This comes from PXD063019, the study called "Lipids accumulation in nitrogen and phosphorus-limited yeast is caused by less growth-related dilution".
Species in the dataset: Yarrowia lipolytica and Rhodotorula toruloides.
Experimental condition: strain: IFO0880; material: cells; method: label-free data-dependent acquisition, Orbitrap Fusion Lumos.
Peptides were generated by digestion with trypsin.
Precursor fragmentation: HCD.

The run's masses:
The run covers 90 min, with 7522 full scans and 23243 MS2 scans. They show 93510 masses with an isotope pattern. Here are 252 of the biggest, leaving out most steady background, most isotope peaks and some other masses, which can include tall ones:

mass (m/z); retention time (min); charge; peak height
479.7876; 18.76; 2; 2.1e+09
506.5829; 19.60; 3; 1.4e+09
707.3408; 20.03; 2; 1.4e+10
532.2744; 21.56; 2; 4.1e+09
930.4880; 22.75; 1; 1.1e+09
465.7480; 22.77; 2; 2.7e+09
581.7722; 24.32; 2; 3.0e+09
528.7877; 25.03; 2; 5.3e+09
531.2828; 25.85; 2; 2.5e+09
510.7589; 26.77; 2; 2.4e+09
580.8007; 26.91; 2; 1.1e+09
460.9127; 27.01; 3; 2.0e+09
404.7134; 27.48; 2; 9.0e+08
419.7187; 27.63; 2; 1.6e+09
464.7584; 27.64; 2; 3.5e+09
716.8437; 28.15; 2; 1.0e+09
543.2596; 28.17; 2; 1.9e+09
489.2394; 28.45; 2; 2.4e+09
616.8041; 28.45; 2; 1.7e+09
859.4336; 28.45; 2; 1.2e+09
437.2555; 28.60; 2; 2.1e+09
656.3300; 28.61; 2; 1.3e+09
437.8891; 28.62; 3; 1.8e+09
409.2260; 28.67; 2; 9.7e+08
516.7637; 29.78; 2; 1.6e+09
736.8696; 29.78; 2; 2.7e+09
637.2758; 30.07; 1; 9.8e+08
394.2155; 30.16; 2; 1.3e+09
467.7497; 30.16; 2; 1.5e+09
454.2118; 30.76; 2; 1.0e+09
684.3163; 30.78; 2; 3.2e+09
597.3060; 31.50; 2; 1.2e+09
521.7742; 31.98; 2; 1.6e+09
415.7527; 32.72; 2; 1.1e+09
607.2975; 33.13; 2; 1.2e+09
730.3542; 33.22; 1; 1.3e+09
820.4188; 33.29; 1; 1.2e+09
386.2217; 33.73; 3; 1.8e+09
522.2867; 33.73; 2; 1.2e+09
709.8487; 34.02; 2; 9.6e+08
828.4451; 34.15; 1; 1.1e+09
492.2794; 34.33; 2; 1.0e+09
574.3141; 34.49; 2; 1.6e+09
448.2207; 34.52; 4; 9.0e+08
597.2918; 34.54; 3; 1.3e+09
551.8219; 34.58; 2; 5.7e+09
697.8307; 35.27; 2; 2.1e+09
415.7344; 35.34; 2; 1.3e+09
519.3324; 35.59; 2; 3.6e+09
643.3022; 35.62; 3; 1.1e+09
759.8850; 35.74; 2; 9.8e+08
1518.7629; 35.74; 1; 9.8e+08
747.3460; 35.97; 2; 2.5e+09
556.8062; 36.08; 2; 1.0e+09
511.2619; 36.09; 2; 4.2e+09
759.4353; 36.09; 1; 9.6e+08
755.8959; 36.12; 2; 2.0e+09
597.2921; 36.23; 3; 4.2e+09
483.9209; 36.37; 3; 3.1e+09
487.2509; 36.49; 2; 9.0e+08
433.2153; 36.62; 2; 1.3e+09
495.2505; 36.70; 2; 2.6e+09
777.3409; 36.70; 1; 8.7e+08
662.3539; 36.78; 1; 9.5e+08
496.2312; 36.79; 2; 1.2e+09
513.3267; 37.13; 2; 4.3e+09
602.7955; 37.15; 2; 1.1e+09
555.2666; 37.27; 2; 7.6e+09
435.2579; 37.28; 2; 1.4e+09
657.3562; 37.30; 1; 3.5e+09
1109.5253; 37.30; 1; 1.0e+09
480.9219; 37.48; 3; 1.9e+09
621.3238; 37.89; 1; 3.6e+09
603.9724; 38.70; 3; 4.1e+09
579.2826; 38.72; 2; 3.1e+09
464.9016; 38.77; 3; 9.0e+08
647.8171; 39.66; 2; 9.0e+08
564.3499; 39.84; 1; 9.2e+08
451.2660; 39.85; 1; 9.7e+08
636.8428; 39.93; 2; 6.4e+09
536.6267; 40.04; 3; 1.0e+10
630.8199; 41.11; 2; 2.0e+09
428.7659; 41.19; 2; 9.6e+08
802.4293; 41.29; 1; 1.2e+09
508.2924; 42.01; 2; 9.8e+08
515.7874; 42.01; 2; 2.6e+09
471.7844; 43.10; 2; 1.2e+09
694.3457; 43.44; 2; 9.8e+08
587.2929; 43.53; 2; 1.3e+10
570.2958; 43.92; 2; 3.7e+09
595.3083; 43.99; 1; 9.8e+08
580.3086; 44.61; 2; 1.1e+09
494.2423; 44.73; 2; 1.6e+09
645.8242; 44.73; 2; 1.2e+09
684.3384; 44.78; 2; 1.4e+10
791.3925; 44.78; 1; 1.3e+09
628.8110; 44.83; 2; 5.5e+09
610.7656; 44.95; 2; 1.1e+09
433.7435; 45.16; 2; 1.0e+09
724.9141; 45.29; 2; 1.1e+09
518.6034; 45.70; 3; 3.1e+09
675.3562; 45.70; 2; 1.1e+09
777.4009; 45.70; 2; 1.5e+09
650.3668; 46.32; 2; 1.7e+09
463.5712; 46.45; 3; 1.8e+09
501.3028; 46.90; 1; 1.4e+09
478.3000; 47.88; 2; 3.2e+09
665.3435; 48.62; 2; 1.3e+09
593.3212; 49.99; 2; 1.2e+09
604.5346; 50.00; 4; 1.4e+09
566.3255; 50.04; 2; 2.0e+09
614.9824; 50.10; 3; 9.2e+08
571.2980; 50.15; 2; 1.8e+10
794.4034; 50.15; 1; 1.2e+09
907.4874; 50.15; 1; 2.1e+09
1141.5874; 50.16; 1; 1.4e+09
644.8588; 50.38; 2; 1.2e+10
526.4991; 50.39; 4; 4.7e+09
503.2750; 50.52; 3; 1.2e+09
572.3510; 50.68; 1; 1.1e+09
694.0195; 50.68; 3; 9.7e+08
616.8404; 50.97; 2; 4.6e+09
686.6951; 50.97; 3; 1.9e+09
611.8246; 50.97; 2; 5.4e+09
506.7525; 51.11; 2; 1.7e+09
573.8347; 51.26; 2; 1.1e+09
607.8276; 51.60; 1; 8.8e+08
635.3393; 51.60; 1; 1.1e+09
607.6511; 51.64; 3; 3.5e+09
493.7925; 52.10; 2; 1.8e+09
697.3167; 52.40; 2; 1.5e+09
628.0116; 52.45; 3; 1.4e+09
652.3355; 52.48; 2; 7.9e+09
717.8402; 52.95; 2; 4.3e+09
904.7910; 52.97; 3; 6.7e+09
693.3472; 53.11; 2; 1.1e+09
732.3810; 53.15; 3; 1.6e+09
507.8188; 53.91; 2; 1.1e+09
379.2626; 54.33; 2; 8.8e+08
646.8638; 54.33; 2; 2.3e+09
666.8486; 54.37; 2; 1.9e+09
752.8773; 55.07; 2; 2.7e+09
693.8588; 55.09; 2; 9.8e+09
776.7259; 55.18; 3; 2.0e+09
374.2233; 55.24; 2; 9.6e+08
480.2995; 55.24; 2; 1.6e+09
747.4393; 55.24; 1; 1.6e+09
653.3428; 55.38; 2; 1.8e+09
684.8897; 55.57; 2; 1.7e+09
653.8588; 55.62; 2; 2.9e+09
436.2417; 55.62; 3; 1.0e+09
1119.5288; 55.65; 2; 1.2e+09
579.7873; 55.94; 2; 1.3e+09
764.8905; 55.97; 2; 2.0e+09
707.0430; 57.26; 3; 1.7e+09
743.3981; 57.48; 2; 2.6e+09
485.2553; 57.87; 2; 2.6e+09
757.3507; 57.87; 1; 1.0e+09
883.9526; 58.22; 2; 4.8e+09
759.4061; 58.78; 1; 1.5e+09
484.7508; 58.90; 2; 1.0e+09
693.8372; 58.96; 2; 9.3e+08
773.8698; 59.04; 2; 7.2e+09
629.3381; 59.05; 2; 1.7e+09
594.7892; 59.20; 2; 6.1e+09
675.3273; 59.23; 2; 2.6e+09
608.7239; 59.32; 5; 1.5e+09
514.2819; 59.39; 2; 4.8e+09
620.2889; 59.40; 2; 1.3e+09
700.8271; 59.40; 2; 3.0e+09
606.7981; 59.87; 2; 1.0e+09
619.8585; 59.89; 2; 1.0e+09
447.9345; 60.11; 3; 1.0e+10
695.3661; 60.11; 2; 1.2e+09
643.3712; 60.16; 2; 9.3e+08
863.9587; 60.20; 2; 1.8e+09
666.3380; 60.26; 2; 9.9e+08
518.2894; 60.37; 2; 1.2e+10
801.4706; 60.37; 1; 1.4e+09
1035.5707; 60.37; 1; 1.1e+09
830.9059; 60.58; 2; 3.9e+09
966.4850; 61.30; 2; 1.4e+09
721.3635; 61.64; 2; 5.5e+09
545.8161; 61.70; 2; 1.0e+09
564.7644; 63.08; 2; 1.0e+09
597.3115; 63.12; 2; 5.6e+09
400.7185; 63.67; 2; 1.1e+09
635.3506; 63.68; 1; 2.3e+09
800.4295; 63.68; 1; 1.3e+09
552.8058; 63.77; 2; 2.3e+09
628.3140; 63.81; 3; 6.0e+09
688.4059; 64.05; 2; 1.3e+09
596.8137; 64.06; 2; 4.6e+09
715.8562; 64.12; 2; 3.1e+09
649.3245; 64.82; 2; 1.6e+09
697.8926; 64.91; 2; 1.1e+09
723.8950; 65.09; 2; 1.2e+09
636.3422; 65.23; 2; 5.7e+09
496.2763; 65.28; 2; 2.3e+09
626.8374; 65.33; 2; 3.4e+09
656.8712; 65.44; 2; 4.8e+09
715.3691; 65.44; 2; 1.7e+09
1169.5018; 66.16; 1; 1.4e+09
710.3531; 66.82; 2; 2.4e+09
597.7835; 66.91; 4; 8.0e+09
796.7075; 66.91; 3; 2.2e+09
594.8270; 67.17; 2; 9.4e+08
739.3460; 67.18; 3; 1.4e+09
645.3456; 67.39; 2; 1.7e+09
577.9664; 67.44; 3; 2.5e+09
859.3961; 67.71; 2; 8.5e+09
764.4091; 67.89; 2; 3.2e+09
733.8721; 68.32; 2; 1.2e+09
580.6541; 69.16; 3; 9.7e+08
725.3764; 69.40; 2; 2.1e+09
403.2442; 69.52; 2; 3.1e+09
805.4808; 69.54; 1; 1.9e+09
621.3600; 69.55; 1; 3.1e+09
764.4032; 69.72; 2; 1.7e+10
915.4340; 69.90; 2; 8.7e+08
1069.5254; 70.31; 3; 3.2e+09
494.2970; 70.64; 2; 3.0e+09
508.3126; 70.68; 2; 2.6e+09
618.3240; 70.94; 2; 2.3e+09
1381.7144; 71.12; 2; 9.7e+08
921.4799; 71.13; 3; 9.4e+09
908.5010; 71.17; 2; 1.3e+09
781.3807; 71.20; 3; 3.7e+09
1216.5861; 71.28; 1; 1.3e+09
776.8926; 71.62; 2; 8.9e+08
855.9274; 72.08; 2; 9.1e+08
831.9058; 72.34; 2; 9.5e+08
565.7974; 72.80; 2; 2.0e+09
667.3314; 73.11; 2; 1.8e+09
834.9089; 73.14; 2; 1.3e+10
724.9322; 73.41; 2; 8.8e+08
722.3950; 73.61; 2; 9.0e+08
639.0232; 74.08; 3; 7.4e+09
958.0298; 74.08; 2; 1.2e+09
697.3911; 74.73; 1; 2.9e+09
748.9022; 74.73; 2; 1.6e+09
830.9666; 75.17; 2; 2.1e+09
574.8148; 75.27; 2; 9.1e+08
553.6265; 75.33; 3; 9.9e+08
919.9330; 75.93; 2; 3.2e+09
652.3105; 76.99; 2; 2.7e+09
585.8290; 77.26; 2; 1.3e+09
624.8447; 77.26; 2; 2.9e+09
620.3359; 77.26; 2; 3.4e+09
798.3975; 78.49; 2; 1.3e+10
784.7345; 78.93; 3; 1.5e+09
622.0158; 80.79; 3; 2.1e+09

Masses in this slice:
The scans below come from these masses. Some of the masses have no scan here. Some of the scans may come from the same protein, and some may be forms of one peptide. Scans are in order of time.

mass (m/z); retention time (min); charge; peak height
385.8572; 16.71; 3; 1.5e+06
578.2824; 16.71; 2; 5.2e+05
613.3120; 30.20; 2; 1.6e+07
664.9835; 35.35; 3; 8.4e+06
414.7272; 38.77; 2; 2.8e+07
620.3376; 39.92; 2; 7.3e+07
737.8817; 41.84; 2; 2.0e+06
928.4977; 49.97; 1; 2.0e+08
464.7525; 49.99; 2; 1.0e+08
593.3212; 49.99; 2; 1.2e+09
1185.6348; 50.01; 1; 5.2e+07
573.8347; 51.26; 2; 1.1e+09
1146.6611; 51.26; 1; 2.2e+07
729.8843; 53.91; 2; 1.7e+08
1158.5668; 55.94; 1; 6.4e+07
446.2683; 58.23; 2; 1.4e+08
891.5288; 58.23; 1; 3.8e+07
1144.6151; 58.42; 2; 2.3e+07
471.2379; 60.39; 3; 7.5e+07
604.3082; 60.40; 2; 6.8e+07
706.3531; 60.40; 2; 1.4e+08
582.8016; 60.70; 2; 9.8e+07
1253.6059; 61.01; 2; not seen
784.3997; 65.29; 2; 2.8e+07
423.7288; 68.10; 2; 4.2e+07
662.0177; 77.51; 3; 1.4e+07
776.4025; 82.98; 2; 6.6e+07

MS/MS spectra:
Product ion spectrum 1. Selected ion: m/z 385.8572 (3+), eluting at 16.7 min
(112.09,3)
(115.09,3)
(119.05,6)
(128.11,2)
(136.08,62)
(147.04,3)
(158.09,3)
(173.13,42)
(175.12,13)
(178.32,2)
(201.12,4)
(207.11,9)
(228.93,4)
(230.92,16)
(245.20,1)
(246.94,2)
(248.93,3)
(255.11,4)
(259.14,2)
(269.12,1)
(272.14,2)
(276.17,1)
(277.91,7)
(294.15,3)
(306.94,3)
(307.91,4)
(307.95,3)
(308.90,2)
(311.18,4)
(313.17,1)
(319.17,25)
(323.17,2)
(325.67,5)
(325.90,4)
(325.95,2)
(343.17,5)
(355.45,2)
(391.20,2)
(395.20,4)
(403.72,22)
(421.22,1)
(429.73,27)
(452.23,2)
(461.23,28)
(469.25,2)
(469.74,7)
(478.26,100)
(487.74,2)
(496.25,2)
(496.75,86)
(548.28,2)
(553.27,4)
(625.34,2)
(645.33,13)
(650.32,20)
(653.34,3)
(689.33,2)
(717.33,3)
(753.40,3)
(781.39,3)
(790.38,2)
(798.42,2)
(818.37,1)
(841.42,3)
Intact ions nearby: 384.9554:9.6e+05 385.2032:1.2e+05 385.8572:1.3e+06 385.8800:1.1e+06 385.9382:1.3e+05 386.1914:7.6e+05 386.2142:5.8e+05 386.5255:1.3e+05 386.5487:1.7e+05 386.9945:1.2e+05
Proposed sequence: YADRPGGYTR
P(correct): 0.99
Protein: RNA recognition motif-type RNA-binding protein (AAT19DRAFT_14009, A0A2T0AAF8)
Explained peaks: 112.09 is immonium R-NH3 | 136.08 is immonium Y | 158.09 is y1-NH3 | 175.12 is y1 | 207.11 is a2 | 259.14 is y2-NH3 | 272.14 is int DR | 276.17 is y2 | 311.18 is int RPG | 325.67 is y6^2+ | 343.17 is int ADR | 395.20 is y7-NH3^2+ | 403.72 is y7^2+ | 421.22 is y3-H2O | 452.23 is y8-H2O^2+ | 461.23 is y8^2+ | 487.74 is y9-H2O^2+ | 496.25 is y4 | 496.75 is y9^2+ | 553.27 is y5 | 650.32 is y6 | 717.33 is b7

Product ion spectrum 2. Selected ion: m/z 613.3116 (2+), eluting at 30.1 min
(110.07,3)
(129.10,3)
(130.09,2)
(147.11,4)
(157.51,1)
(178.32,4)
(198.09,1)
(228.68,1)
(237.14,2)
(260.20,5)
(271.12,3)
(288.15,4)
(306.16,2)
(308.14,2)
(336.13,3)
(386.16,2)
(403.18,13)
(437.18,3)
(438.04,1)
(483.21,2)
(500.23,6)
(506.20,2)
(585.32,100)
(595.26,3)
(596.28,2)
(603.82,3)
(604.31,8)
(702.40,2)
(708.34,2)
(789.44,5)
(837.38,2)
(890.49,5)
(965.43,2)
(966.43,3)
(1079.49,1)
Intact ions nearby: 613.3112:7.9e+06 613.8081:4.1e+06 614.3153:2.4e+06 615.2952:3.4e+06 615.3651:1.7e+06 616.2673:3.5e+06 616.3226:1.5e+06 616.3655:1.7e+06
Proposed sequence: no reliable match

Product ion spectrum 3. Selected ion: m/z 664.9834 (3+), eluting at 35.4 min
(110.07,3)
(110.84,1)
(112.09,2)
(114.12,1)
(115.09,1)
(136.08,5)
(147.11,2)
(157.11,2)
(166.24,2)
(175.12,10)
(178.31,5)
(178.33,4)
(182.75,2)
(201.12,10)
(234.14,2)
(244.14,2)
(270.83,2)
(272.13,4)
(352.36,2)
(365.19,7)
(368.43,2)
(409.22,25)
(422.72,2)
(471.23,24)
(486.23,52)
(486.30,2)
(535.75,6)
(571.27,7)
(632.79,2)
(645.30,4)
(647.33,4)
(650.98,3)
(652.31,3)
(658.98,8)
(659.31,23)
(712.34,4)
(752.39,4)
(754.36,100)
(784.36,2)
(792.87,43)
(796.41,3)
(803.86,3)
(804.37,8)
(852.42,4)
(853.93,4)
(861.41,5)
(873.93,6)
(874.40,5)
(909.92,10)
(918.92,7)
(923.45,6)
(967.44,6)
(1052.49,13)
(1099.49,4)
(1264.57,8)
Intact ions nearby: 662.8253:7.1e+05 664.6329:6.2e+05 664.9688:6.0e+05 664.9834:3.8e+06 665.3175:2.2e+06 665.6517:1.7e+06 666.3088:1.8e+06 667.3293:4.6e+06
Proposed sequence: RDVDSRPDEASLQDYAR
P(correct): 0.99
Protein: RHTO0S26e00848g1_1 (RHTO0S_26e00848g, A0A061BHC5)
Explained peaks: 112.09 is immonium R-NH3 | 136.08 is immonium Y | 157.11 is y1-H2O | 175.12 is y1 | 201.12 is int SL | 244.14 is a2 | 272.13 is b2 | 365.19 is b6^2+ | 409.22 is y3 | 471.23 is b8^2+ | 486.23 is b4 | 535.75 is b9^2+ | 571.27 is b10^2+ | 632.79 is y11^2+ | 652.31 is y5 | 658.98 is prec-H2O^3+ | 659.31 is prec-NH3^3+ | 712.34 is b6-NH3 | 754.36 is y13^2+ | 784.36 is b14-NH3^2+ | 792.87 is b14^2+ | 852.42 is y7 | 861.41 is y15^2+ | 874.40 is b15^2+ | 909.92 is b16^2+ | 918.92 is y16^2+ | 923.45 is y8 | 1264.57 is y11

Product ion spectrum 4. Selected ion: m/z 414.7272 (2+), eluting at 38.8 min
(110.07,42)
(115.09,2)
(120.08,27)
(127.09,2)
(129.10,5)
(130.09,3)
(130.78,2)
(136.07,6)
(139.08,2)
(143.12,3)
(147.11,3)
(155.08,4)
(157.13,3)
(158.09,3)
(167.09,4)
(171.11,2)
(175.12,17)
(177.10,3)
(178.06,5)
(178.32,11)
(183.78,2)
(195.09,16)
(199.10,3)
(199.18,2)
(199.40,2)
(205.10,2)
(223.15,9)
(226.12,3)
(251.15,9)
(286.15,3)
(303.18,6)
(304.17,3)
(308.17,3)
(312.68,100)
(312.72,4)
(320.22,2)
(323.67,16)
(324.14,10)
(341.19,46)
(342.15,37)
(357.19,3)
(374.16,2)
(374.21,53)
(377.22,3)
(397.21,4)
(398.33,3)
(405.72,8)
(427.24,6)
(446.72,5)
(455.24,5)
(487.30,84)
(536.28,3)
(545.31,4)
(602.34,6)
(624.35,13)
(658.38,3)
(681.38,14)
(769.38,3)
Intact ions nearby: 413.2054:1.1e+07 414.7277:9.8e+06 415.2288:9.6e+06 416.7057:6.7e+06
Proposed sequence: FGHLAQR
P(correct): 0.99
Protein: RNA recognition motif-type RNA-binding protein (AAT19DRAFT_14009, A0A2T0AAF8)
Explained peaks: 110.07 is immonium H | 120.08 is immonium F | 158.09 is y1-NH3 | 167.09 is int GH-CO | 175.12 is y1 | 177.10 is a2 | 195.09 is int GH | 205.10 is b2 | 223.15 is int HL-CO | 251.15 is int HL | 286.15 is y2-NH3 | 303.18 is y2 | 304.17 is y5-NH3^2+ | 308.17 is int GHL | 312.68 is y5^2+ | 324.14 is b3-H2O | 341.19 is y6^2+ | 342.15 is b3 | 357.19 is y3-NH3 | 374.21 is y3 | 405.72 is prec-H2O^2+ | 427.24 is a4 | 455.24 is b4 | 487.30 is y4 | 624.35 is y5 | 681.38 is y6

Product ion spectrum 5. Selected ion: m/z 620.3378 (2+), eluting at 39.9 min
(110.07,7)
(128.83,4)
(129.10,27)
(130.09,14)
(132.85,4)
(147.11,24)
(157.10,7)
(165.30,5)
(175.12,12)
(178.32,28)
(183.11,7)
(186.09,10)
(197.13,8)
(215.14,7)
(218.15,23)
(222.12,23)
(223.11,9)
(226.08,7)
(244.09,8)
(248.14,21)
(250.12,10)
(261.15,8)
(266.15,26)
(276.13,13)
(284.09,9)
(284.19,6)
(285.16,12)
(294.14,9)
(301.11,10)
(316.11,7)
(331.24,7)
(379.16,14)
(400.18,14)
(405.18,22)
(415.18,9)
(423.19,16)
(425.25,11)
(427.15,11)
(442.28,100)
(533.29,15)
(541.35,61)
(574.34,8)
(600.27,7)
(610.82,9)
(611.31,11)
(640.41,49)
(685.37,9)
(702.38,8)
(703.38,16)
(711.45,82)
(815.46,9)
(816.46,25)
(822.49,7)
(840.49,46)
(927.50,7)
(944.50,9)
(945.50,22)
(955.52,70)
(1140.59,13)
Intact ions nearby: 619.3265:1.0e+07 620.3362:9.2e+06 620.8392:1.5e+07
Proposed sequence: VGQDEAVVPVAR
P(correct): 0.99
Protein: Uncharacterized protein (FGENESH: predicted gene_15.213, A0A0K3CUV2)
Explained peaks: 129.10 is a2 | 157.10 is b2 | 175.12 is y1 | 186.09 is int GQ | 197.13 is int VP | 244.09 is int QD | 285.16 is b3 | 301.11 is int GQD | 316.11 is int DEA | 400.18 is b4 | 415.18 is int DEAV | 425.25 is y4-NH3 | 442.28 is y4 | 533.29 is y10-H2O^2+ | 541.35 is y5 | 600.27 is b6 | 640.41 is y6 | 711.45 is y7 | 822.49 is y8-H2O | 840.49 is y8 | 955.52 is y9 | 1140.59 is y11

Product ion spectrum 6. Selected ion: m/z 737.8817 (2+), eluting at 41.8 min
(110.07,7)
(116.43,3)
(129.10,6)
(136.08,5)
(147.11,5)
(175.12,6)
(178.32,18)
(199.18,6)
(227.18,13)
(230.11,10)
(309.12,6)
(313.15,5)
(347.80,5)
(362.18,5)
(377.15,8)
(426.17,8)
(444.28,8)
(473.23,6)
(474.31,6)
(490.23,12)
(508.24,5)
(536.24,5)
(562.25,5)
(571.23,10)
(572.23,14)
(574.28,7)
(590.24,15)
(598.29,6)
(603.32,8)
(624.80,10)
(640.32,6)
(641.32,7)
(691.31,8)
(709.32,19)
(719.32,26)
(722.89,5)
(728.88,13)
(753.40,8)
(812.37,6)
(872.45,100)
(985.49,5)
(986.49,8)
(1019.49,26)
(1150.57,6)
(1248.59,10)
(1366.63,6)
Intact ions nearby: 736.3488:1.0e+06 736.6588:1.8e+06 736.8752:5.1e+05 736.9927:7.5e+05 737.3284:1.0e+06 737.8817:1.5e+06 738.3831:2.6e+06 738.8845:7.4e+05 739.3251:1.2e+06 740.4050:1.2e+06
Proposed sequence: ILTQM(ox)PGEDVTVR
P(correct): 0.99
Protein: RHTO0S25e01750g1_1 (RHTO0S_25e01750g, A0A061BMX3)
Explained peaks: 175.12 is y1 | 199.18 is a2 | 227.18 is b2 | 230.11 is int TQ | 377.15 is int TQM(ox) | 474.31 is y4 | 490.23 is int LTQM(ox) | 574.28 is y10^2+ | 603.32 is b5 | 624.80 is y11^2+ | 728.88 is prec-H2O^2+ | 872.45 is y8 | 1019.49 is y9 | 1248.59 is y11

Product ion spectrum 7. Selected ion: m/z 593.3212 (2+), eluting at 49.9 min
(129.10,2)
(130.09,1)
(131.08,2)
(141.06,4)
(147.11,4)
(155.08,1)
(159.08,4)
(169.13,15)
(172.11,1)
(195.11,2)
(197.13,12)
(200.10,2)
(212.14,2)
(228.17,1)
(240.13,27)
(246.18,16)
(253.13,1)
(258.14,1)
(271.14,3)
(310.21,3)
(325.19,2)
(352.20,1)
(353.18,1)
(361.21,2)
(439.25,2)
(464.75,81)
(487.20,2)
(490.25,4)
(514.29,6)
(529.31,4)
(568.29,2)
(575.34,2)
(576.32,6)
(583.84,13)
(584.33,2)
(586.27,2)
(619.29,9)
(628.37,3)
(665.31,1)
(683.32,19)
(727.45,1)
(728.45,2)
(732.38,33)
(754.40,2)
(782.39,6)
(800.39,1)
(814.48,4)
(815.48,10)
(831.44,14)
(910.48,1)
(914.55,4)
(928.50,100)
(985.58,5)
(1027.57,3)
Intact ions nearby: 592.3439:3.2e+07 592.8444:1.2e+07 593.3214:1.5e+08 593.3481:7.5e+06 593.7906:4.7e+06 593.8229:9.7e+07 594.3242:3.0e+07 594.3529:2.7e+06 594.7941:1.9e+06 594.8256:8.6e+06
Proposed sequence: GTVPVLEEDVK
P(correct): 0.99
Protein: RNA recognition motif-type RNA-binding protein (AAT19DRAFT_14009, A0A2T0AAF8)
Explained peaks: 129.10 is y1-H2O | 130.09 is y1-NH3 | 131.08 is a2 | 141.06 is b2-H2O | 147.11 is y1 | 159.08 is b2 | 169.13 is int VP-CO | 197.13 is int VP | 228.17 is y2-H2O | 240.13 is b3-H2O | 246.18 is y2 | 258.14 is b3 | 310.21 is int PVL | 361.21 is y3 | 439.25 is int PVLE | 464.75 is y8^2+ | 487.20 is int LEED | 490.25 is y4 | 514.29 is y9^2+ | 568.29 is int PVLEE | 619.29 is y5 | 683.32 is int PVLEED | 732.38 is y6 | 831.44 is y7 | 910.48 is y8-H2O | 928.50 is y8 | 1027.57 is y9

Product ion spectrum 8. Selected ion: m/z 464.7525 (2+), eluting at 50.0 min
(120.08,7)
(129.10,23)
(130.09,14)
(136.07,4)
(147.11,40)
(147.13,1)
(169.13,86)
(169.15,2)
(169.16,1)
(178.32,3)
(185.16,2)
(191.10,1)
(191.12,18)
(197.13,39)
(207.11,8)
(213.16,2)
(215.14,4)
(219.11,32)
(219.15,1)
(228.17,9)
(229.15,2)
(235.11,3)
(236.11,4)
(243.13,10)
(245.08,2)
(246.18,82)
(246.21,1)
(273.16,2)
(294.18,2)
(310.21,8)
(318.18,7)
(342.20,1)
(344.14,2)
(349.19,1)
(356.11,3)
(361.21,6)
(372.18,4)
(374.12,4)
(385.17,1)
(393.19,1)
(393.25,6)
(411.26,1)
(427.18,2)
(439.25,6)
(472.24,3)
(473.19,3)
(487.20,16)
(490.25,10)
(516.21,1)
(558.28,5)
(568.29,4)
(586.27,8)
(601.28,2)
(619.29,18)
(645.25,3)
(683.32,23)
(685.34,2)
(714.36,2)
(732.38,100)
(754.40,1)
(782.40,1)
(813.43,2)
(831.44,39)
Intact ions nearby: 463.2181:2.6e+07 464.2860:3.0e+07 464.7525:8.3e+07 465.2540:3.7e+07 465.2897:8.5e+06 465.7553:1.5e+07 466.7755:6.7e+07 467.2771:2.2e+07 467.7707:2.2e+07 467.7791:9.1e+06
Against scan 7, this peptide measures about 257.14 Da lighter. The two peak together, so the shorter may have broken off the longer in the ion source. Shared peaks include scan 7's y1, y2, y3, y4, y5, y6 and y7.
Proposed sequence: PVLEEDVK
P(correct): 0.99
Protein: RNA recognition motif-type RNA-binding protein (AAT19DRAFT_14009, A0A2T0AAF8)
Explained peaks: 129.10 is y1-H2O | 130.09 is y1-NH3 | 147.11 is y1 | 169.13 is a2 | 185.16 is int VL-CO | 197.13 is b2 | 213.16 is int VL | 215.14 is int LE-CO | 228.17 is y2-H2O | 229.15 is y2-NH3 | 243.13 is int LE | 245.08 is int ED | 246.18 is y2 | 310.21 is b3 | 342.20 is int VLE | 344.14 is int EDV | 356.11 is int EED-H2O | 361.21 is y3 | 372.18 is int LEE | 374.12 is int EED | 439.25 is b4 | 472.24 is y4-H2O | 473.19 is int EEDV | 487.20 is int LEED | 490.25 is y4 | 568.29 is b5 | 601.28 is y5-H2O | 619.29 is y5 | 683.32 is b6 | 714.36 is y6-H2O | 732.38 is y6 | 813.43 is y7-H2O | 831.44 is y7

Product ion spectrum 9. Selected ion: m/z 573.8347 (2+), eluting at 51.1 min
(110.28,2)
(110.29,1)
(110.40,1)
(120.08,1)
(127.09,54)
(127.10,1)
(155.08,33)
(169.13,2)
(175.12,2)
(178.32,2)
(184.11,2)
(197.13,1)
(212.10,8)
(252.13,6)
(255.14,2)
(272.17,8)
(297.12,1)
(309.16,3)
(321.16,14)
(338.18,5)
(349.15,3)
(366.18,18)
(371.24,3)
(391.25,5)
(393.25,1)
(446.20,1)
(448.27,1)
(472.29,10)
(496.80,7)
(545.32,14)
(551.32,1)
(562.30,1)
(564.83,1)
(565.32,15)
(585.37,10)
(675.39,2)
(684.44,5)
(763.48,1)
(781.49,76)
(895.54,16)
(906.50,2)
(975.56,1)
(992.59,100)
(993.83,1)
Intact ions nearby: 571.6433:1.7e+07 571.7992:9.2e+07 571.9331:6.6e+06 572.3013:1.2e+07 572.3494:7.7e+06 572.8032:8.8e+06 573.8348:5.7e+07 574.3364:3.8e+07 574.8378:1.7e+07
Proposed sequence: GPPNPVLTVPR
P(correct): 0.99
Protein: RNA recognition motif-type RNA-binding protein (AAT19DRAFT_14009, A0A2T0AAF8)
Explained peaks: 127.09 is a2 | 155.08 is b2 | 169.13 is int PV-CO | 175.12 is y1 | 184.11 is int PN-CO | 197.13 is int PV | 212.10 is int PN | 252.13 is b3 | 255.14 is y2-NH3 | 272.17 is y2 | 309.16 is int PPN | 338.18 is a4 | 349.15 is b4-NH3 | 366.18 is b4 | 371.24 is y3 | 391.25 is y7^2+ | 446.20 is b5-NH3 | 448.27 is y8^2+ | 472.29 is y4 | 496.80 is y9^2+ | 545.32 is y10^2+ | 562.30 is b6 | 564.83 is prec-H2O^2+ | 565.32 is prec-NH3^2+ | 585.37 is y5 | 675.39 is b7 | 684.44 is y6 | 763.48 is y7-H2O | 781.49 is y7 | 895.54 is y8 | 975.56 is y9-NH3 | 992.59 is y9

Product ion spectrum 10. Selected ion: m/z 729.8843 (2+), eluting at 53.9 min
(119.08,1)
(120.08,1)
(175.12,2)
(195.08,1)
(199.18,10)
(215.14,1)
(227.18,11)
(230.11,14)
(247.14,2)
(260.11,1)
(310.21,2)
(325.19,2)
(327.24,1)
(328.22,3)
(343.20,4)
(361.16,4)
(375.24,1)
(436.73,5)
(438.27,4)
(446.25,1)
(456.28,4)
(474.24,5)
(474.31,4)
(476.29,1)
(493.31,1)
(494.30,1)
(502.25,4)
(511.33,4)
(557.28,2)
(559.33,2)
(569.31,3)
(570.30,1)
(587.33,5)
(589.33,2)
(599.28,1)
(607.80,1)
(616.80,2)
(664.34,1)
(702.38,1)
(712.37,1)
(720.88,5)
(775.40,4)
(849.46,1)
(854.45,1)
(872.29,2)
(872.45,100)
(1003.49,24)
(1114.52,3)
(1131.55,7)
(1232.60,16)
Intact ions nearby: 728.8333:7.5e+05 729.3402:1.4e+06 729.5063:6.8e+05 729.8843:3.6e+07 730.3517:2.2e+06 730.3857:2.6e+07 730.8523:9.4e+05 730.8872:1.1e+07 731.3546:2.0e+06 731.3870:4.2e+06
Against scan 6, the neutral mass is about 15.99 Da lighter. Recurring here: scan 6's b2, y1, y4 and y8. Shifted by that mass, divided by the ion's charge: that scan's b5 to 587.33, y9 to 1003.49, y11 to 1232.60, y11^2+ to 616.80.
Proposed sequence: ILTQMPGEDVTVR
P(correct): 0.99
Protein: RHTO0S25e01750g1_1 (RHTO0S_25e01750g, A0A061BMX3)
Explained peaks: 175.12 is y1 | 199.18 is a2 | 215.14 is int LT | 227.18 is b2 | 230.11 is int TQ | 260.11 is int QM | 310.21 is b3-H2O | 325.19 is int LTQ-H2O | 328.22 is b3 | 343.20 is int LTQ | 361.16 is int TQM | 375.24 is y3 | 436.73 is y8^2+ | 438.27 is b4-H2O | 456.28 is b4 | 474.24 is int LTQM | 474.31 is y4 | 502.25 is y9^2+ | 557.28 is y10-H2O^2+ | 559.33 is a5 | 569.31 is b5-H2O | 570.30 is b5-NH3 | 587.33 is b5 | 589.33 is y5 | 607.80 is y11-H2O^2+ | 616.80 is y11^2+ | 664.34 is y12-H2O^2+ | 720.88 is prec-H2O^2+ | 775.40 is y7 | 854.45 is y8-H2O | 872.45 is y8 | 1003.49 is y9 | 1114.52 is y10-NH3 | 1131.55 is y10 | 1232.60 is y11

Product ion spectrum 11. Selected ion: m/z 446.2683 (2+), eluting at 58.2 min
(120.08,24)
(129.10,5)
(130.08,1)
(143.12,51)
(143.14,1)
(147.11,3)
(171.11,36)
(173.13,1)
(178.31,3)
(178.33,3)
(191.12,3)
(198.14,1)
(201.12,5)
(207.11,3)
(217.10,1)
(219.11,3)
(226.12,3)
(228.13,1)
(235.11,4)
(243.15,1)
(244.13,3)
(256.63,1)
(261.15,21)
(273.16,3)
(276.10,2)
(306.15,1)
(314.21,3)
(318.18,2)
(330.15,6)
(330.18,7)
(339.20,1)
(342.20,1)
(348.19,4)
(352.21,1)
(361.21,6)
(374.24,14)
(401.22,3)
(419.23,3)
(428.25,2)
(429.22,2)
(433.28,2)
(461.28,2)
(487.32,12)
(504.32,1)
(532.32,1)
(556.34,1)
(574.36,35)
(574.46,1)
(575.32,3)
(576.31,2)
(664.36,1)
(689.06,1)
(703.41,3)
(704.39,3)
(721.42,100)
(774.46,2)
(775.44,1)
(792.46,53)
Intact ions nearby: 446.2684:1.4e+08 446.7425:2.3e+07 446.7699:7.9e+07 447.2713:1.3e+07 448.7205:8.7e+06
Proposed sequence: VAFSLLNK
P(correct): 0.99
Protein: Synaptobrevin homolog YKT6 (Rt10032_c07g3164, A0A511KFJ4)
Explained peaks: 120.08 is immonium F | 129.10 is y1-H2O | 130.08 is y1-NH3 | 143.12 is a2 | 147.11 is y1 | 171.11 is b2 | 173.13 is int SL-CO | 191.12 is int AF-CO | 201.12 is int SL | 207.11 is int FS-CO | 217.10 is int FS-H2O | 219.11 is int AF | 228.13 is int LN | 235.11 is int FS | 243.15 is y2-H2O | 244.13 is y2-NH3 | 261.15 is y2 | 306.15 is int AFS | 314.21 is int SLL | 318.18 is b3 | 330.18 is int FSL-H2O | 348.19 is int FSL | 352.21 is y6-H2O^2+ | 361.21 is y6^2+ | 374.24 is y3 | 419.23 is int AFSL | 428.25 is int SLLN | 461.28 is int FSLL | 487.32 is y4 | 556.34 is y5-H2O | 574.36 is y5 | 703.41 is y6-H2O | 704.39 is y6-NH3 | 721.42 is y6 | 774.46 is y7-H2O | 775.44 is y7-NH3 | 792.46 is y7

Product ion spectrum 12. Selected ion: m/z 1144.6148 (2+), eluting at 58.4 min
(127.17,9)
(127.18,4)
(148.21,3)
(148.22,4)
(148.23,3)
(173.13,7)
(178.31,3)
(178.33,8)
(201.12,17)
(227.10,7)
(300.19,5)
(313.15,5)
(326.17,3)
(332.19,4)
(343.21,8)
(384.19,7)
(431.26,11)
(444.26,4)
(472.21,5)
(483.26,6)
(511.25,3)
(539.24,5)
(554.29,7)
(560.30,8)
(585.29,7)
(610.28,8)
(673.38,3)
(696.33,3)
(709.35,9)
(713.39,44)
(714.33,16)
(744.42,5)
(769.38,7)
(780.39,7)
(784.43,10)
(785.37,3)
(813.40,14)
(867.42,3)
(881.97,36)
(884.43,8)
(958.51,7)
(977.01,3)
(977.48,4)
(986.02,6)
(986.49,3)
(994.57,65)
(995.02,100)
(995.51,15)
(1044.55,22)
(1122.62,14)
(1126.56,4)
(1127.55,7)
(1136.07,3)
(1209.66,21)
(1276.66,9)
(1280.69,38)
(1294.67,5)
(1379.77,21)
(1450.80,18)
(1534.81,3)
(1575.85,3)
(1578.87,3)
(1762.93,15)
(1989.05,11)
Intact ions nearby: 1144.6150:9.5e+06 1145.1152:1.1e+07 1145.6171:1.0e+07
Proposed sequence: TVVPEPSQAVASQPLAPATTPAR
P(correct): 0.99
Protein: Proteophosphoglycan ppg4 (AAT19DRAFT_15925, A0A2T0A579)
Explained peaks: 173.13 is a2 | 201.12 is b2 | 227.10 is int PE | 300.19 is b3 | 313.15 is int PSQ | 326.17 is int VPE | 343.21 is y3 | 384.19 is int PSQA | 444.26 is y4 | 483.26 is int PSQAV | 539.24 is int PEPSQ | 554.29 is int PSQAVA | 610.28 is int PEPSQA | 713.39 is y7 | 784.43 is y8 | 881.97 is y18^2+ | 986.02 is y20-H2O^2+ | 986.49 is y20-NH3^2+ | 994.57 is y10 | 995.02 is y20^2+ | 1044.55 is y21^2+ | 1122.62 is y11 | 1209.66 is y12 | 1276.66 is b13-H2O | 1280.69 is y13 | 1294.67 is b13 | 1379.77 is y14 | 1450.80 is y15 | 1575.85 is b16 | 1578.87 is y16 | 1762.93 is y18 | 1989.05 is y20

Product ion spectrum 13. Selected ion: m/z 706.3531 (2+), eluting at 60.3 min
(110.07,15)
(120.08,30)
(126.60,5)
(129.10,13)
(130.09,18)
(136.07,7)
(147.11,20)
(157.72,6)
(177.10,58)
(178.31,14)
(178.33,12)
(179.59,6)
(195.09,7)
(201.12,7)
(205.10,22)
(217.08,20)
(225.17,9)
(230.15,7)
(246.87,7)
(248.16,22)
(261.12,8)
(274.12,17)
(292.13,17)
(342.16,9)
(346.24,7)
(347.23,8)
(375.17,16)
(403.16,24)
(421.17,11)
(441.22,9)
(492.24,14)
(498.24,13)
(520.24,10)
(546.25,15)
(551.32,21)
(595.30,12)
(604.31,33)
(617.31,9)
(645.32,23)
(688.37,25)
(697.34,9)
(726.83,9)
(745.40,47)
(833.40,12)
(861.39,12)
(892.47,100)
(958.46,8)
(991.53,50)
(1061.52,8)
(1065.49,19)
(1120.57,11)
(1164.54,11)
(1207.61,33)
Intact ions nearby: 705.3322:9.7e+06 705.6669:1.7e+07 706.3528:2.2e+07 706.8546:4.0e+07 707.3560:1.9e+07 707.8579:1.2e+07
Proposed sequence: GFSEVFGHGFVTK
P(correct): 0.99
Protein: Putative GAMM1 protein (FGENESH: predicted gene_11.247, A0A0K3CN47)
Explained peaks: 110.07 is immonium H | 120.08 is immonium F | 129.10 is y1-H2O | 130.09 is y1-NH3 | 147.11 is y1 | 177.10 is a2 | 195.09 is int GH | 201.12 is int VT | 205.10 is b2 | 217.08 is int SE | 230.15 is y2-H2O | 248.16 is y2 | 274.12 is b3-H2O | 292.13 is b3 | 342.16 is int FGH | 347.23 is y3 | 403.16 is b4-H2O | 421.17 is b4 | 441.22 is int VFGH | 492.24 is a5 | 520.24 is b5 | 551.32 is y5 | 595.30 is y11-H2O^2+ | 604.31 is y11^2+ | 688.37 is y6 | 697.34 is prec-H2O^2+ | 745.40 is y7 | 861.39 is b8 | 892.47 is y8 | 991.53 is y9 | 1065.49 is b10 | 1120.57 is y10 | 1164.54 is b11 | 1207.61 is y11

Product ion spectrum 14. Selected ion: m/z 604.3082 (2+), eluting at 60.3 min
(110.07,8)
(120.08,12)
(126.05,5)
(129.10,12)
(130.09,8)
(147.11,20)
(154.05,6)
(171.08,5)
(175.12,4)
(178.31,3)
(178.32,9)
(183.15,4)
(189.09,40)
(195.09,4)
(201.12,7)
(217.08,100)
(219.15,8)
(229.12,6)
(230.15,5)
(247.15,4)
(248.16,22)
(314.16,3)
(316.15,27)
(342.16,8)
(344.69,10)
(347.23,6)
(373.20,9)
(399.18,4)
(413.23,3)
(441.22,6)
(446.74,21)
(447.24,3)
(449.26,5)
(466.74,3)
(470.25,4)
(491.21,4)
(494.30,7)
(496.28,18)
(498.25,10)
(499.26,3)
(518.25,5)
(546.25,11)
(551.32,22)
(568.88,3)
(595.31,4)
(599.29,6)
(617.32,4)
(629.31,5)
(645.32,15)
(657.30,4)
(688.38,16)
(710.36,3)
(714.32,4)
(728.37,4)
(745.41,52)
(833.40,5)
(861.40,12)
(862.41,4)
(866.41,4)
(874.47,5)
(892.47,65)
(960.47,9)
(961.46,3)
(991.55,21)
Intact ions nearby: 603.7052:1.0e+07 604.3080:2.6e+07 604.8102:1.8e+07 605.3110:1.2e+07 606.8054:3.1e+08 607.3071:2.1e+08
Against scan 13, the neutral mass is about 204.09 Da lighter. The two peak together, so the shorter may have broken off the longer in the ion source. Shared peaks include scan 13's y1, y2, y3, y5, y6, y7, y8 and y9. Moved by the same mass: that scan's b4 to 217.08 (b2 here), b5 to 316.15 (b3 here), b8 to 657.30 (b6 here), b10 to 861.40 (b8 here), b11 to 960.47 (b9 here).
Proposed sequence: SEVFGHGFVTK
P(correct): 0.99
Protein: Putative GAMM1 protein (FGENESH: predicted gene_11.247, A0A0K3CN47)
Explained peaks: 110.07 is immonium H | 120.08 is immonium F | 129.10 is y1-H2O | 130.09 is y1-NH3 | 147.11 is y1 | 189.09 is a2 | 195.09 is int GH | 201.12 is int VT | 217.08 is b2 | 219.15 is int VF-CO | 229.12 is int EV | 230.15 is y2-H2O | 247.15 is int VF | 248.16 is y2 | 316.15 is b3 | 342.16 is int FGH | 344.69 is y6^2+ | 347.23 is y3 | 373.20 is y7^2+ | 399.18 is int FGHG | 441.22 is int VFGH | 446.74 is y8^2+ | 494.30 is y4 | 496.28 is y9^2+ | 551.32 is y5 | 595.31 is prec-H2O^2+ | 657.30 is b6 | 688.38 is y6 | 714.32 is b7 | 728.37 is y7-NH3 | 745.41 is y7 | 833.40 is a8 | 861.40 is b8 | 874.47 is y8-H2O | 892.47 is y8 | 960.47 is b9 | 991.55 is y9

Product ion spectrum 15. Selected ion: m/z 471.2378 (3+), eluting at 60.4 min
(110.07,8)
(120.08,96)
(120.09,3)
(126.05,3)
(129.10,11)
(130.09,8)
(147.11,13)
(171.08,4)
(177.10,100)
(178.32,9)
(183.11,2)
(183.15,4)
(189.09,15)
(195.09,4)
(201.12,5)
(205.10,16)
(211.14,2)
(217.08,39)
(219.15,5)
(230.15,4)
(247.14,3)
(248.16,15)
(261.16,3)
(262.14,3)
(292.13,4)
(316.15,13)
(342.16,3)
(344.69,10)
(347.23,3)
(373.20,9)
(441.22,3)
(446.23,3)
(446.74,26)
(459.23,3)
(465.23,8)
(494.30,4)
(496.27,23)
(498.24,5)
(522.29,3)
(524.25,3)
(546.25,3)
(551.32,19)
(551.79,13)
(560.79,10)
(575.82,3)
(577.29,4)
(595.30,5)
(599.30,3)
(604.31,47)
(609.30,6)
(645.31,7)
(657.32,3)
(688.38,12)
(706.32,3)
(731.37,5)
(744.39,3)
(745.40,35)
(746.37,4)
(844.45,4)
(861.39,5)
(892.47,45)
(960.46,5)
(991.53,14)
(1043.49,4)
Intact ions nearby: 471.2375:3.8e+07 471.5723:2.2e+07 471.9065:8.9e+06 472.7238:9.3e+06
Same neutral mass as scan 13, at another charge and at about the same time. Shared peaks include scan 13's y2, y3, y5, y6, y7, y8, y9 and y11^2+.
Proposed sequence: GFSEVFGHGFVTK
P(correct): 0.99
Protein: Putative GAMM1 protein (FGENESH: predicted gene_11.247, A0A0K3CN47)
Explained peaks: 110.07 is immonium H | 120.08 is immonium F | 129.10 is y1-H2O | 130.09 is y1-NH3 | 147.11 is y1 | 177.10 is a2 | 183.11 is int VT-H2O | 189.09 is int SE-CO | 195.09 is int GH | 201.12 is int VT | 205.10 is b2 | 217.08 is int SE | 219.15 is int VF-CO | 230.15 is y2-H2O | 247.14 is int VF | 248.16 is y2 | 292.13 is b3 | 316.15 is int SEV | 342.16 is int FGH | 344.69 is y6^2+ | 347.23 is y3 | 373.20 is y7^2+ | 441.22 is int VFGH | 446.74 is y8^2+ | 465.23 is prec-H2O^3+ | 494.30 is y4 | 496.27 is y9^2+ | 551.32 is y5 | 551.79 is y10-H2O^2+ | 560.79 is y10^2+ | 595.30 is y11-H2O^2+ | 604.31 is y11^2+ | 688.38 is y6 | 706.32 is b7-H2O | 745.40 is y7 | 861.39 is b8 | 892.47 is y8 | 991.53 is y9

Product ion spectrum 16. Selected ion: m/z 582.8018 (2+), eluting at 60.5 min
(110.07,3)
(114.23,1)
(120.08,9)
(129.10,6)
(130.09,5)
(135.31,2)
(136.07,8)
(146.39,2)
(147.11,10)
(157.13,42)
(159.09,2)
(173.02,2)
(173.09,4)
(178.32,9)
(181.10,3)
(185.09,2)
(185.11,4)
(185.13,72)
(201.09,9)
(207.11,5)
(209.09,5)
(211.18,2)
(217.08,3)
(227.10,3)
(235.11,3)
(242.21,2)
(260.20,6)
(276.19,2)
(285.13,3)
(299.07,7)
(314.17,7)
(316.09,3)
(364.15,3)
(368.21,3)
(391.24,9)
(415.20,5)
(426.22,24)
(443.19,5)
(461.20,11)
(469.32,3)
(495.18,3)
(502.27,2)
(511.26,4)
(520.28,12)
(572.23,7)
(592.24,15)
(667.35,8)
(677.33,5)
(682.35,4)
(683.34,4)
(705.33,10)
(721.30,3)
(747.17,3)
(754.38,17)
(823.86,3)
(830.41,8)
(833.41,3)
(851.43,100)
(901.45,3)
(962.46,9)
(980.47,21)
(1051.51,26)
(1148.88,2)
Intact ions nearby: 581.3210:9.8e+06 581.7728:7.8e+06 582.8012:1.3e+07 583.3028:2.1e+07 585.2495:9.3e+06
Proposed sequence: IAEPSFEMIK
P(correct): 0.99
Protein: BY PROTMAP: gi|472582692|gb|EMS20370.1| pentatricopeptide repeat protein [Rhodosporidium toruloides NP11] gi|647398986|emb|CDR43350.1| RHTO0S08e00386g1_1 [Rhodosporidium toruloides] (FGENESH: predicted gene_5.269, A0A0K3CD92)
Explained peaks: 120.08 is immonium F | 129.10 is y1-H2O | 130.09 is y1-NH3 | 147.11 is y1 | 157.13 is a2 | 173.09 is int AE-CO | 185.09 is int PS | 185.13 is b2 | 201.09 is int AE | 207.11 is int SF-CO | 209.09 is int EP-H2O | 227.10 is int EP | 235.11 is int SF | 260.20 is y2 | 314.17 is b3 | 391.24 is y3 | 426.22 is y7^2+ | 461.20 is int EPSF | 502.27 is y4-H2O | 520.28 is y4 | 592.24 is int PSFEM | 667.35 is y5 | 705.33 is int PSFEMI | 754.38 is y6 | 851.43 is y7 | 962.46 is y8-H2O | 980.47 is y8 | 1051.51 is y9

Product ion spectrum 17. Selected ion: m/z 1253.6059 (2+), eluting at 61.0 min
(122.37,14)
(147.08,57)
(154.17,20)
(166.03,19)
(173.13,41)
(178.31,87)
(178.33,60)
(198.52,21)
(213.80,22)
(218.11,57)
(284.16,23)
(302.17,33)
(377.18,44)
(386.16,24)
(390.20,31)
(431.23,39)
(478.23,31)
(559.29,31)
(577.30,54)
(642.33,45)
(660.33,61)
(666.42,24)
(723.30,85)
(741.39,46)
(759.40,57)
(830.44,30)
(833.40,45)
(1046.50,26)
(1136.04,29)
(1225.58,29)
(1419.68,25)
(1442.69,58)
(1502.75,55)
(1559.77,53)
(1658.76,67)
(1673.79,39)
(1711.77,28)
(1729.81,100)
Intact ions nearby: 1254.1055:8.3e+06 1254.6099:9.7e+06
Proposed sequence: TVTFQTVASESTHLGGGPSSTATAAQ
P(correct): 0.90
Protein: RHTO0S07e00166g1_1 (RHTO0S_07e00166g, A0A061B4G1)
Explained peaks: 147.08 is y1 | 173.13 is a2 | 218.11 is y2 | 284.16 is b3-H2O | 302.17 is b3 | 377.18 is int TFQ | 390.20 is y4 | 431.23 is b4-H2O | 478.23 is int TFQT | 559.29 is b5-H2O | 577.30 is b5 | 660.33 is b6-H2O | 759.40 is b7-H2O | 830.44 is b8-H2O | 833.40 is y9 | 1046.50 is b10-H2O | 1136.04 is b24-H2O^2+ | 1442.69 is y16 | 1502.75 is b14 | 1559.77 is b15 | 1658.76 is y18 | 1673.79 is b17 | 1711.77 is y19-H2O | 1729.81 is y19

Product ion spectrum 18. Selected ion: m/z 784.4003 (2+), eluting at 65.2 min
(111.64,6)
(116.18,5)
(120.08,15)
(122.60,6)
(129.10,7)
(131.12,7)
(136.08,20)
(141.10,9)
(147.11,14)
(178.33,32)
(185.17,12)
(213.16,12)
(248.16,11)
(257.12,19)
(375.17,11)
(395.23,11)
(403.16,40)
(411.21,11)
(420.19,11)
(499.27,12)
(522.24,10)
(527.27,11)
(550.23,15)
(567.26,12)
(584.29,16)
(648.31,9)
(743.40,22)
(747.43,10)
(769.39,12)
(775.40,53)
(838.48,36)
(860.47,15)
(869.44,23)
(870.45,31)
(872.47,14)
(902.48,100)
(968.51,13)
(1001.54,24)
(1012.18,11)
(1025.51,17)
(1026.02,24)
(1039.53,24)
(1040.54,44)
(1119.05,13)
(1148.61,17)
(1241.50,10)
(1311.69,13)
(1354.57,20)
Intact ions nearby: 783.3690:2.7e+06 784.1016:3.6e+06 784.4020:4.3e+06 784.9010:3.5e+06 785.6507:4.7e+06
Proposed sequence: QQYFVPAM(ox)EGLLR
P(correct): 0.90
Protein: RHTO0S25e01750g1_1 (RHTO0S_25e01750g, A0A061BMX3)
Explained peaks: 120.08 is immonium F | 136.08 is immonium Y | 257.12 is b2 | 403.16 is b3-NH3 | 420.19 is b3 | 550.23 is b4-NH3 | 567.26 is b4 | 648.31 is b5-H2O | 775.40 is prec-H2O^2+ | 838.48 is y8-CH4SO | 902.48 is y8 | 1001.54 is y9 | 1148.61 is y10 | 1311.69 is y11

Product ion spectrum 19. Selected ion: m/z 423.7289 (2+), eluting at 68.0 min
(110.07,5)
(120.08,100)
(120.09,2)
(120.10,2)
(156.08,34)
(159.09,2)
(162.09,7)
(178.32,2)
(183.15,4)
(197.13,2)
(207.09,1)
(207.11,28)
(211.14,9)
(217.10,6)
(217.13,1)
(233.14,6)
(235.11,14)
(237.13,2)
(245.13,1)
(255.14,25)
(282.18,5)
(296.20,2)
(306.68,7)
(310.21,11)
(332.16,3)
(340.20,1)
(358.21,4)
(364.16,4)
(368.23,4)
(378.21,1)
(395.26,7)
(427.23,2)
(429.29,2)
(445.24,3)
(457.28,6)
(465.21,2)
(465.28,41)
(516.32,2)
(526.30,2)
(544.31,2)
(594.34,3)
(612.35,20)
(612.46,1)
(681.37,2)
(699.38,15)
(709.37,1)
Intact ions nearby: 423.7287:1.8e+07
Proposed sequence: FSFPIVH
P(correct): 0.99
Protein: (2E,6E)-farnesyl diphosphate synthase (FGENESH: predicted gene_9.205, A0A0K3CJ78)
Explained peaks: 110.07 is immonium H | 120.08 is immonium F | 156.08 is y1 | 183.15 is int PI-CO | 207.11 is a2 | 211.14 is int PI | 217.10 is b2-H2O | 217.13 is int FP-CO | 233.14 is y4^2+ | 235.11 is b2 | 237.13 is y2-H2O | 245.13 is int FP | 255.14 is y2 | 306.68 is y5^2+ | 310.21 is int PIV | 332.16 is int SFP | 358.21 is int FPI | 364.16 is b3-H2O | 368.23 is y3 | 445.24 is int SFPI | 457.28 is int FPIV | 465.28 is y4 | 612.35 is y5 | 681.37 is y6-H2O | 699.38 is y6

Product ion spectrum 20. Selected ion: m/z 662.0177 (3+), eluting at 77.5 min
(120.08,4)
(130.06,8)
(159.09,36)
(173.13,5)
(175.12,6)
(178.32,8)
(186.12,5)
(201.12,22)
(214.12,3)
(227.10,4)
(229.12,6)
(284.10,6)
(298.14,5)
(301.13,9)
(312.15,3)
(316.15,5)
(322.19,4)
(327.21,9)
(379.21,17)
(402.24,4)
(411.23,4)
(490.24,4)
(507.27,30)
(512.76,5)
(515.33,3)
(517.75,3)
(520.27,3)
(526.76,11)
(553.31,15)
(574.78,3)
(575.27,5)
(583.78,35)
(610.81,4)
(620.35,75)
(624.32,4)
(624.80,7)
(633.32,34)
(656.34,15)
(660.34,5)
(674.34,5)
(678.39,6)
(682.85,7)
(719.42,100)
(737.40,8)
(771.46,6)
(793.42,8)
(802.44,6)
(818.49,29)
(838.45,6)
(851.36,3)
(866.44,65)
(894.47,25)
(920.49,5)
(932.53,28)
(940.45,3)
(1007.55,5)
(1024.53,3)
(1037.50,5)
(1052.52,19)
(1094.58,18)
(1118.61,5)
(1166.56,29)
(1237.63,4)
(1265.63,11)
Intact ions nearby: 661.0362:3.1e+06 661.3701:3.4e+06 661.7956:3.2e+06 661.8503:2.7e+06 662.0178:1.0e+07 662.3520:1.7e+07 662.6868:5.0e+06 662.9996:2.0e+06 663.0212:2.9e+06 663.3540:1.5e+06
Proposed sequence: GLRPEPSEWNVVLQGFR
P(correct): 0.99
Protein: BY PROTMAP: gi|472582692|gb|EMS20370.1| pentatricopeptide repeat protein [Rhodosporidium toruloides NP11] gi|647398986|emb|CDR43350.1| RHTO0S08e00386g1_1 [Rhodosporidium toruloides] (FGENESH: predicted gene_5.269, A0A0K3CD92)
Explained peaks: 120.08 is immonium F | 159.09 is immonium W | 175.12 is y1 | 186.12 is int NV-CO | 214.12 is int NV | 227.10 is int PE | 301.13 is int WN | 322.19 is y2 | 327.21 is b3 | 379.21 is y3 | 490.24 is y4-NH3 | 507.27 is y4 | 526.76 is b9^2+ | 553.31 is b5 | 575.27 is b10-NH3^2+ | 583.78 is b10^2+ | 620.35 is y5 | 624.32 is b11-H2O^2+ | 624.80 is b11-NH3^2+ | 633.32 is b11^2+ | 656.34 is prec-NH3^3+ | 674.34 is b12-NH3^2+ | 682.85 is b12^2+ | 719.42 is y6 | 737.40 is b7 | 818.49 is y7 | 866.44 is b8 | 932.53 is y8 | 1024.53 is a9 | 1052.52 is b9 | 1118.61 is y9 | 1166.56 is b10 | 1237.63 is a11 | 1265.63 is b11

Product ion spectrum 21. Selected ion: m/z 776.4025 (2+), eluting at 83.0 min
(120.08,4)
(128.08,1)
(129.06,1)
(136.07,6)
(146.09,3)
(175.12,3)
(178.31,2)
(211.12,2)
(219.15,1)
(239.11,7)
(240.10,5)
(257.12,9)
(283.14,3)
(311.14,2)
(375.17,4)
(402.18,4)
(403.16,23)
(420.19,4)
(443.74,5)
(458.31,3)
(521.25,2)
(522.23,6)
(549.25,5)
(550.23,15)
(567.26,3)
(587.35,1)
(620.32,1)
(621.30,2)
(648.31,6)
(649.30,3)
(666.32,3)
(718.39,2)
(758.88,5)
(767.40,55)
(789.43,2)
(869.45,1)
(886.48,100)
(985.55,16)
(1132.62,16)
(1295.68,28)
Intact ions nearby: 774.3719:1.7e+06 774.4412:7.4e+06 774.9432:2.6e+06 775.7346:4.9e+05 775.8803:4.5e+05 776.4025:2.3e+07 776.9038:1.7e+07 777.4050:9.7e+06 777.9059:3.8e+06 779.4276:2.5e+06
Relative to scan 18, the neutral mass is about 16.00 Da lighter. Recurring here: that scan's b2, b3 and b4. Moved by the same mass: scan 18's y8 to 886.48, y9 to 985.55, y10 to 1132.62, y11 to 1295.68.
Proposed sequence: QQYFVPAMEGLLR
P(correct): 0.99
Protein: RHTO0S25e01750g1_1 (RHTO0S_25e01750g, A0A061BMX3)
Explained peaks: 120.08 is immonium F | 136.07 is immonium Y | 175.12 is y1 | 239.11 is b2-H2O | 240.10 is b2-NH3 | 257.12 is b2 | 283.14 is int YF-CO | 311.14 is int YF | 402.18 is b3-H2O | 403.16 is b3-NH3 | 420.19 is b3 | 443.74 is y8^2+ | 458.31 is y4 | 549.25 is b4-H2O | 550.23 is b4-NH3 | 567.26 is b4 | 587.35 is y5 | 648.31 is b5-H2O | 649.30 is b5-NH3 | 666.32 is b5 | 718.39 is y6 | 767.40 is prec-H2O^2+ | 789.43 is y7 | 869.45 is y8-NH3 | 886.48 is y8 | 985.55 is y9 | 1132.62 is y10 | 1295.68 is y11

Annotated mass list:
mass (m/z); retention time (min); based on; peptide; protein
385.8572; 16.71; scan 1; YADRPGGYTR; RNA recognition motif-type RNA-binding protein (A0A2T0AAF8)
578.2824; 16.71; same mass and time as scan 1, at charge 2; YADRPGGYTR; RNA recognition motif-type RNA-binding protein (A0A2T0AAF8)
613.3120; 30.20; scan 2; unlabelled; -
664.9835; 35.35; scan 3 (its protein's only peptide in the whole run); RDVDSRPDEASLQDYAR; RHTO0S26e00848g1_1 (A0A061BHC5) (rests on one peptide)
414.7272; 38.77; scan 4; FGHLAQR; RNA recognition motif-type RNA-binding protein (A0A2T0AAF8)
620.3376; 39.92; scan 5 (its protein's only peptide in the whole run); VGQDEAVVPVAR; Uncharacterized protein (A0A0K3CUV2) (rests on one peptide)
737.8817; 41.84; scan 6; ILTQM(ox)PGEDVTVR; RHTO0S25e01750g1_1 (A0A061BMX3)
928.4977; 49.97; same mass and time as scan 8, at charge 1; PVLEEDVK; RNA recognition motif-type RNA-binding protein (A0A2T0AAF8)
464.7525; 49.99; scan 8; PVLEEDVK; RNA recognition motif-type RNA-binding protein (A0A2T0AAF8)
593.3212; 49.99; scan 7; GTVPVLEEDVK; RNA recognition motif-type RNA-binding protein (A0A2T0AAF8)
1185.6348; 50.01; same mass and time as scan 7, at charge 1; GTVPVLEEDVK; RNA recognition motif-type RNA-binding protein (A0A2T0AAF8)
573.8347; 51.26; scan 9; GPPNPVLTVPR; RNA recognition motif-type RNA-binding protein (A0A2T0AAF8)
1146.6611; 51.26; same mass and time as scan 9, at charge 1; GPPNPVLTVPR; RNA recognition motif-type RNA-binding protein (A0A2T0AAF8)
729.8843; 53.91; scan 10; ILTQMPGEDVTVR; RHTO0S25e01750g1_1 (A0A061BMX3)
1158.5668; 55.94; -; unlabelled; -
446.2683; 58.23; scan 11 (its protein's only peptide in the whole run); VAFSLLNK; Synaptobrevin homolog YKT6 (A0A511KFJ4) (rests on one peptide)
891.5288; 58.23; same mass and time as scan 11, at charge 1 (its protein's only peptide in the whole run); VAFSLLNK; Synaptobrevin homolog YKT6 (A0A511KFJ4) (rests on one peptide)
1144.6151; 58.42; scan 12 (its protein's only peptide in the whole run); TVVPEPSQAVASQPLAPATTPAR; Proteophosphoglycan ppg4 (A0A2T0A579) (rests on one peptide)
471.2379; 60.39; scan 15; GFSEVFGHGFVTK; Putative GAMM1 protein (A0A0K3CN47)
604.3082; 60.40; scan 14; SEVFGHGFVTK; Putative GAMM1 protein (A0A0K3CN47)
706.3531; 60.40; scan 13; GFSEVFGHGFVTK; Putative GAMM1 protein (A0A0K3CN47)
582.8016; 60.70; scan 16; IAEPSFEMIK; BY PROTMAP: gi|472582692|gb|EMS20370.1| pentatricopeptide repeat protein [Rhodosporidium toruloides NP11] gi|647398986|emb|CDR43350.1| RHTO0S08e00386g1_1 [Rhodosporidium toruloides] (A0A0K3CD92)
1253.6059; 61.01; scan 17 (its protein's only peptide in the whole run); TVTFQTVASESTHLGGGPSSTATAAQ; RHTO0S07e00166g1_1 (A0A061B4G1) (rests on one peptide)
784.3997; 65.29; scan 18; QQYFVPAM(ox)EGLLR; RHTO0S25e01750g1_1 (A0A061BMX3)
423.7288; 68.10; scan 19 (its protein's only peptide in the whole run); FSFPIVH; (2E,6E)-farnesyl diphosphate synthase (A0A0K3CJ78) (rests on one peptide)
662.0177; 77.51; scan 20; GLRPEPSEWNVVLQGFR; BY PROTMAP: gi|472582692|gb|EMS20370.1| pentatricopeptide repeat protein [Rhodosporidium toruloides NP11] gi|647398986|emb|CDR43350.1| RHTO0S08e00386g1_1 [Rhodosporidium toruloides] (A0A0K3CD92)
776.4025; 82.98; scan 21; QQYFVPAMEGLLR; RHTO0S25e01750g1_1 (A0A061BMX3)

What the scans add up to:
- Scans 1, 4, 7, 8 and 9: 5 peptides of RNA recognition motif-type RNA-binding protein (AAT19DRAFT_14009, A0A2T0AAF8). These scans cover residues 81-97, 191-201 and 286-296 of its 366 residues.
- Scans 6, 10, 18 and 21: 2 peptides of RHTO0S25e01750g1_1 (RHTO0S_25e01750g, A0A061BMX3). These scans cover residues 52-64 and 500-512 of its 921 residues.
- Scans 13, 14 and 15: 2 peptides of Putative GAMM1 protein (FGENESH: predicted gene_11.247, A0A0K3CN47). These scans cover residues 78-90 of its 337 residues.
- Scans 16 and 20: 2 peptides of BY PROTMAP: gi|472582692|gb|EMS20370.1| pentatricopeptide repeat protein [Rhodosporidium toruloides NP11] gi|647398986|emb|CDR43350.1| RHTO0S08e00386g1_1 [Rhodosporidium toruloides] (FGENESH: predicted gene_5.269, A0A0K3CD92). These scans cover residues 161-177 and 572-581 of its 785 residues.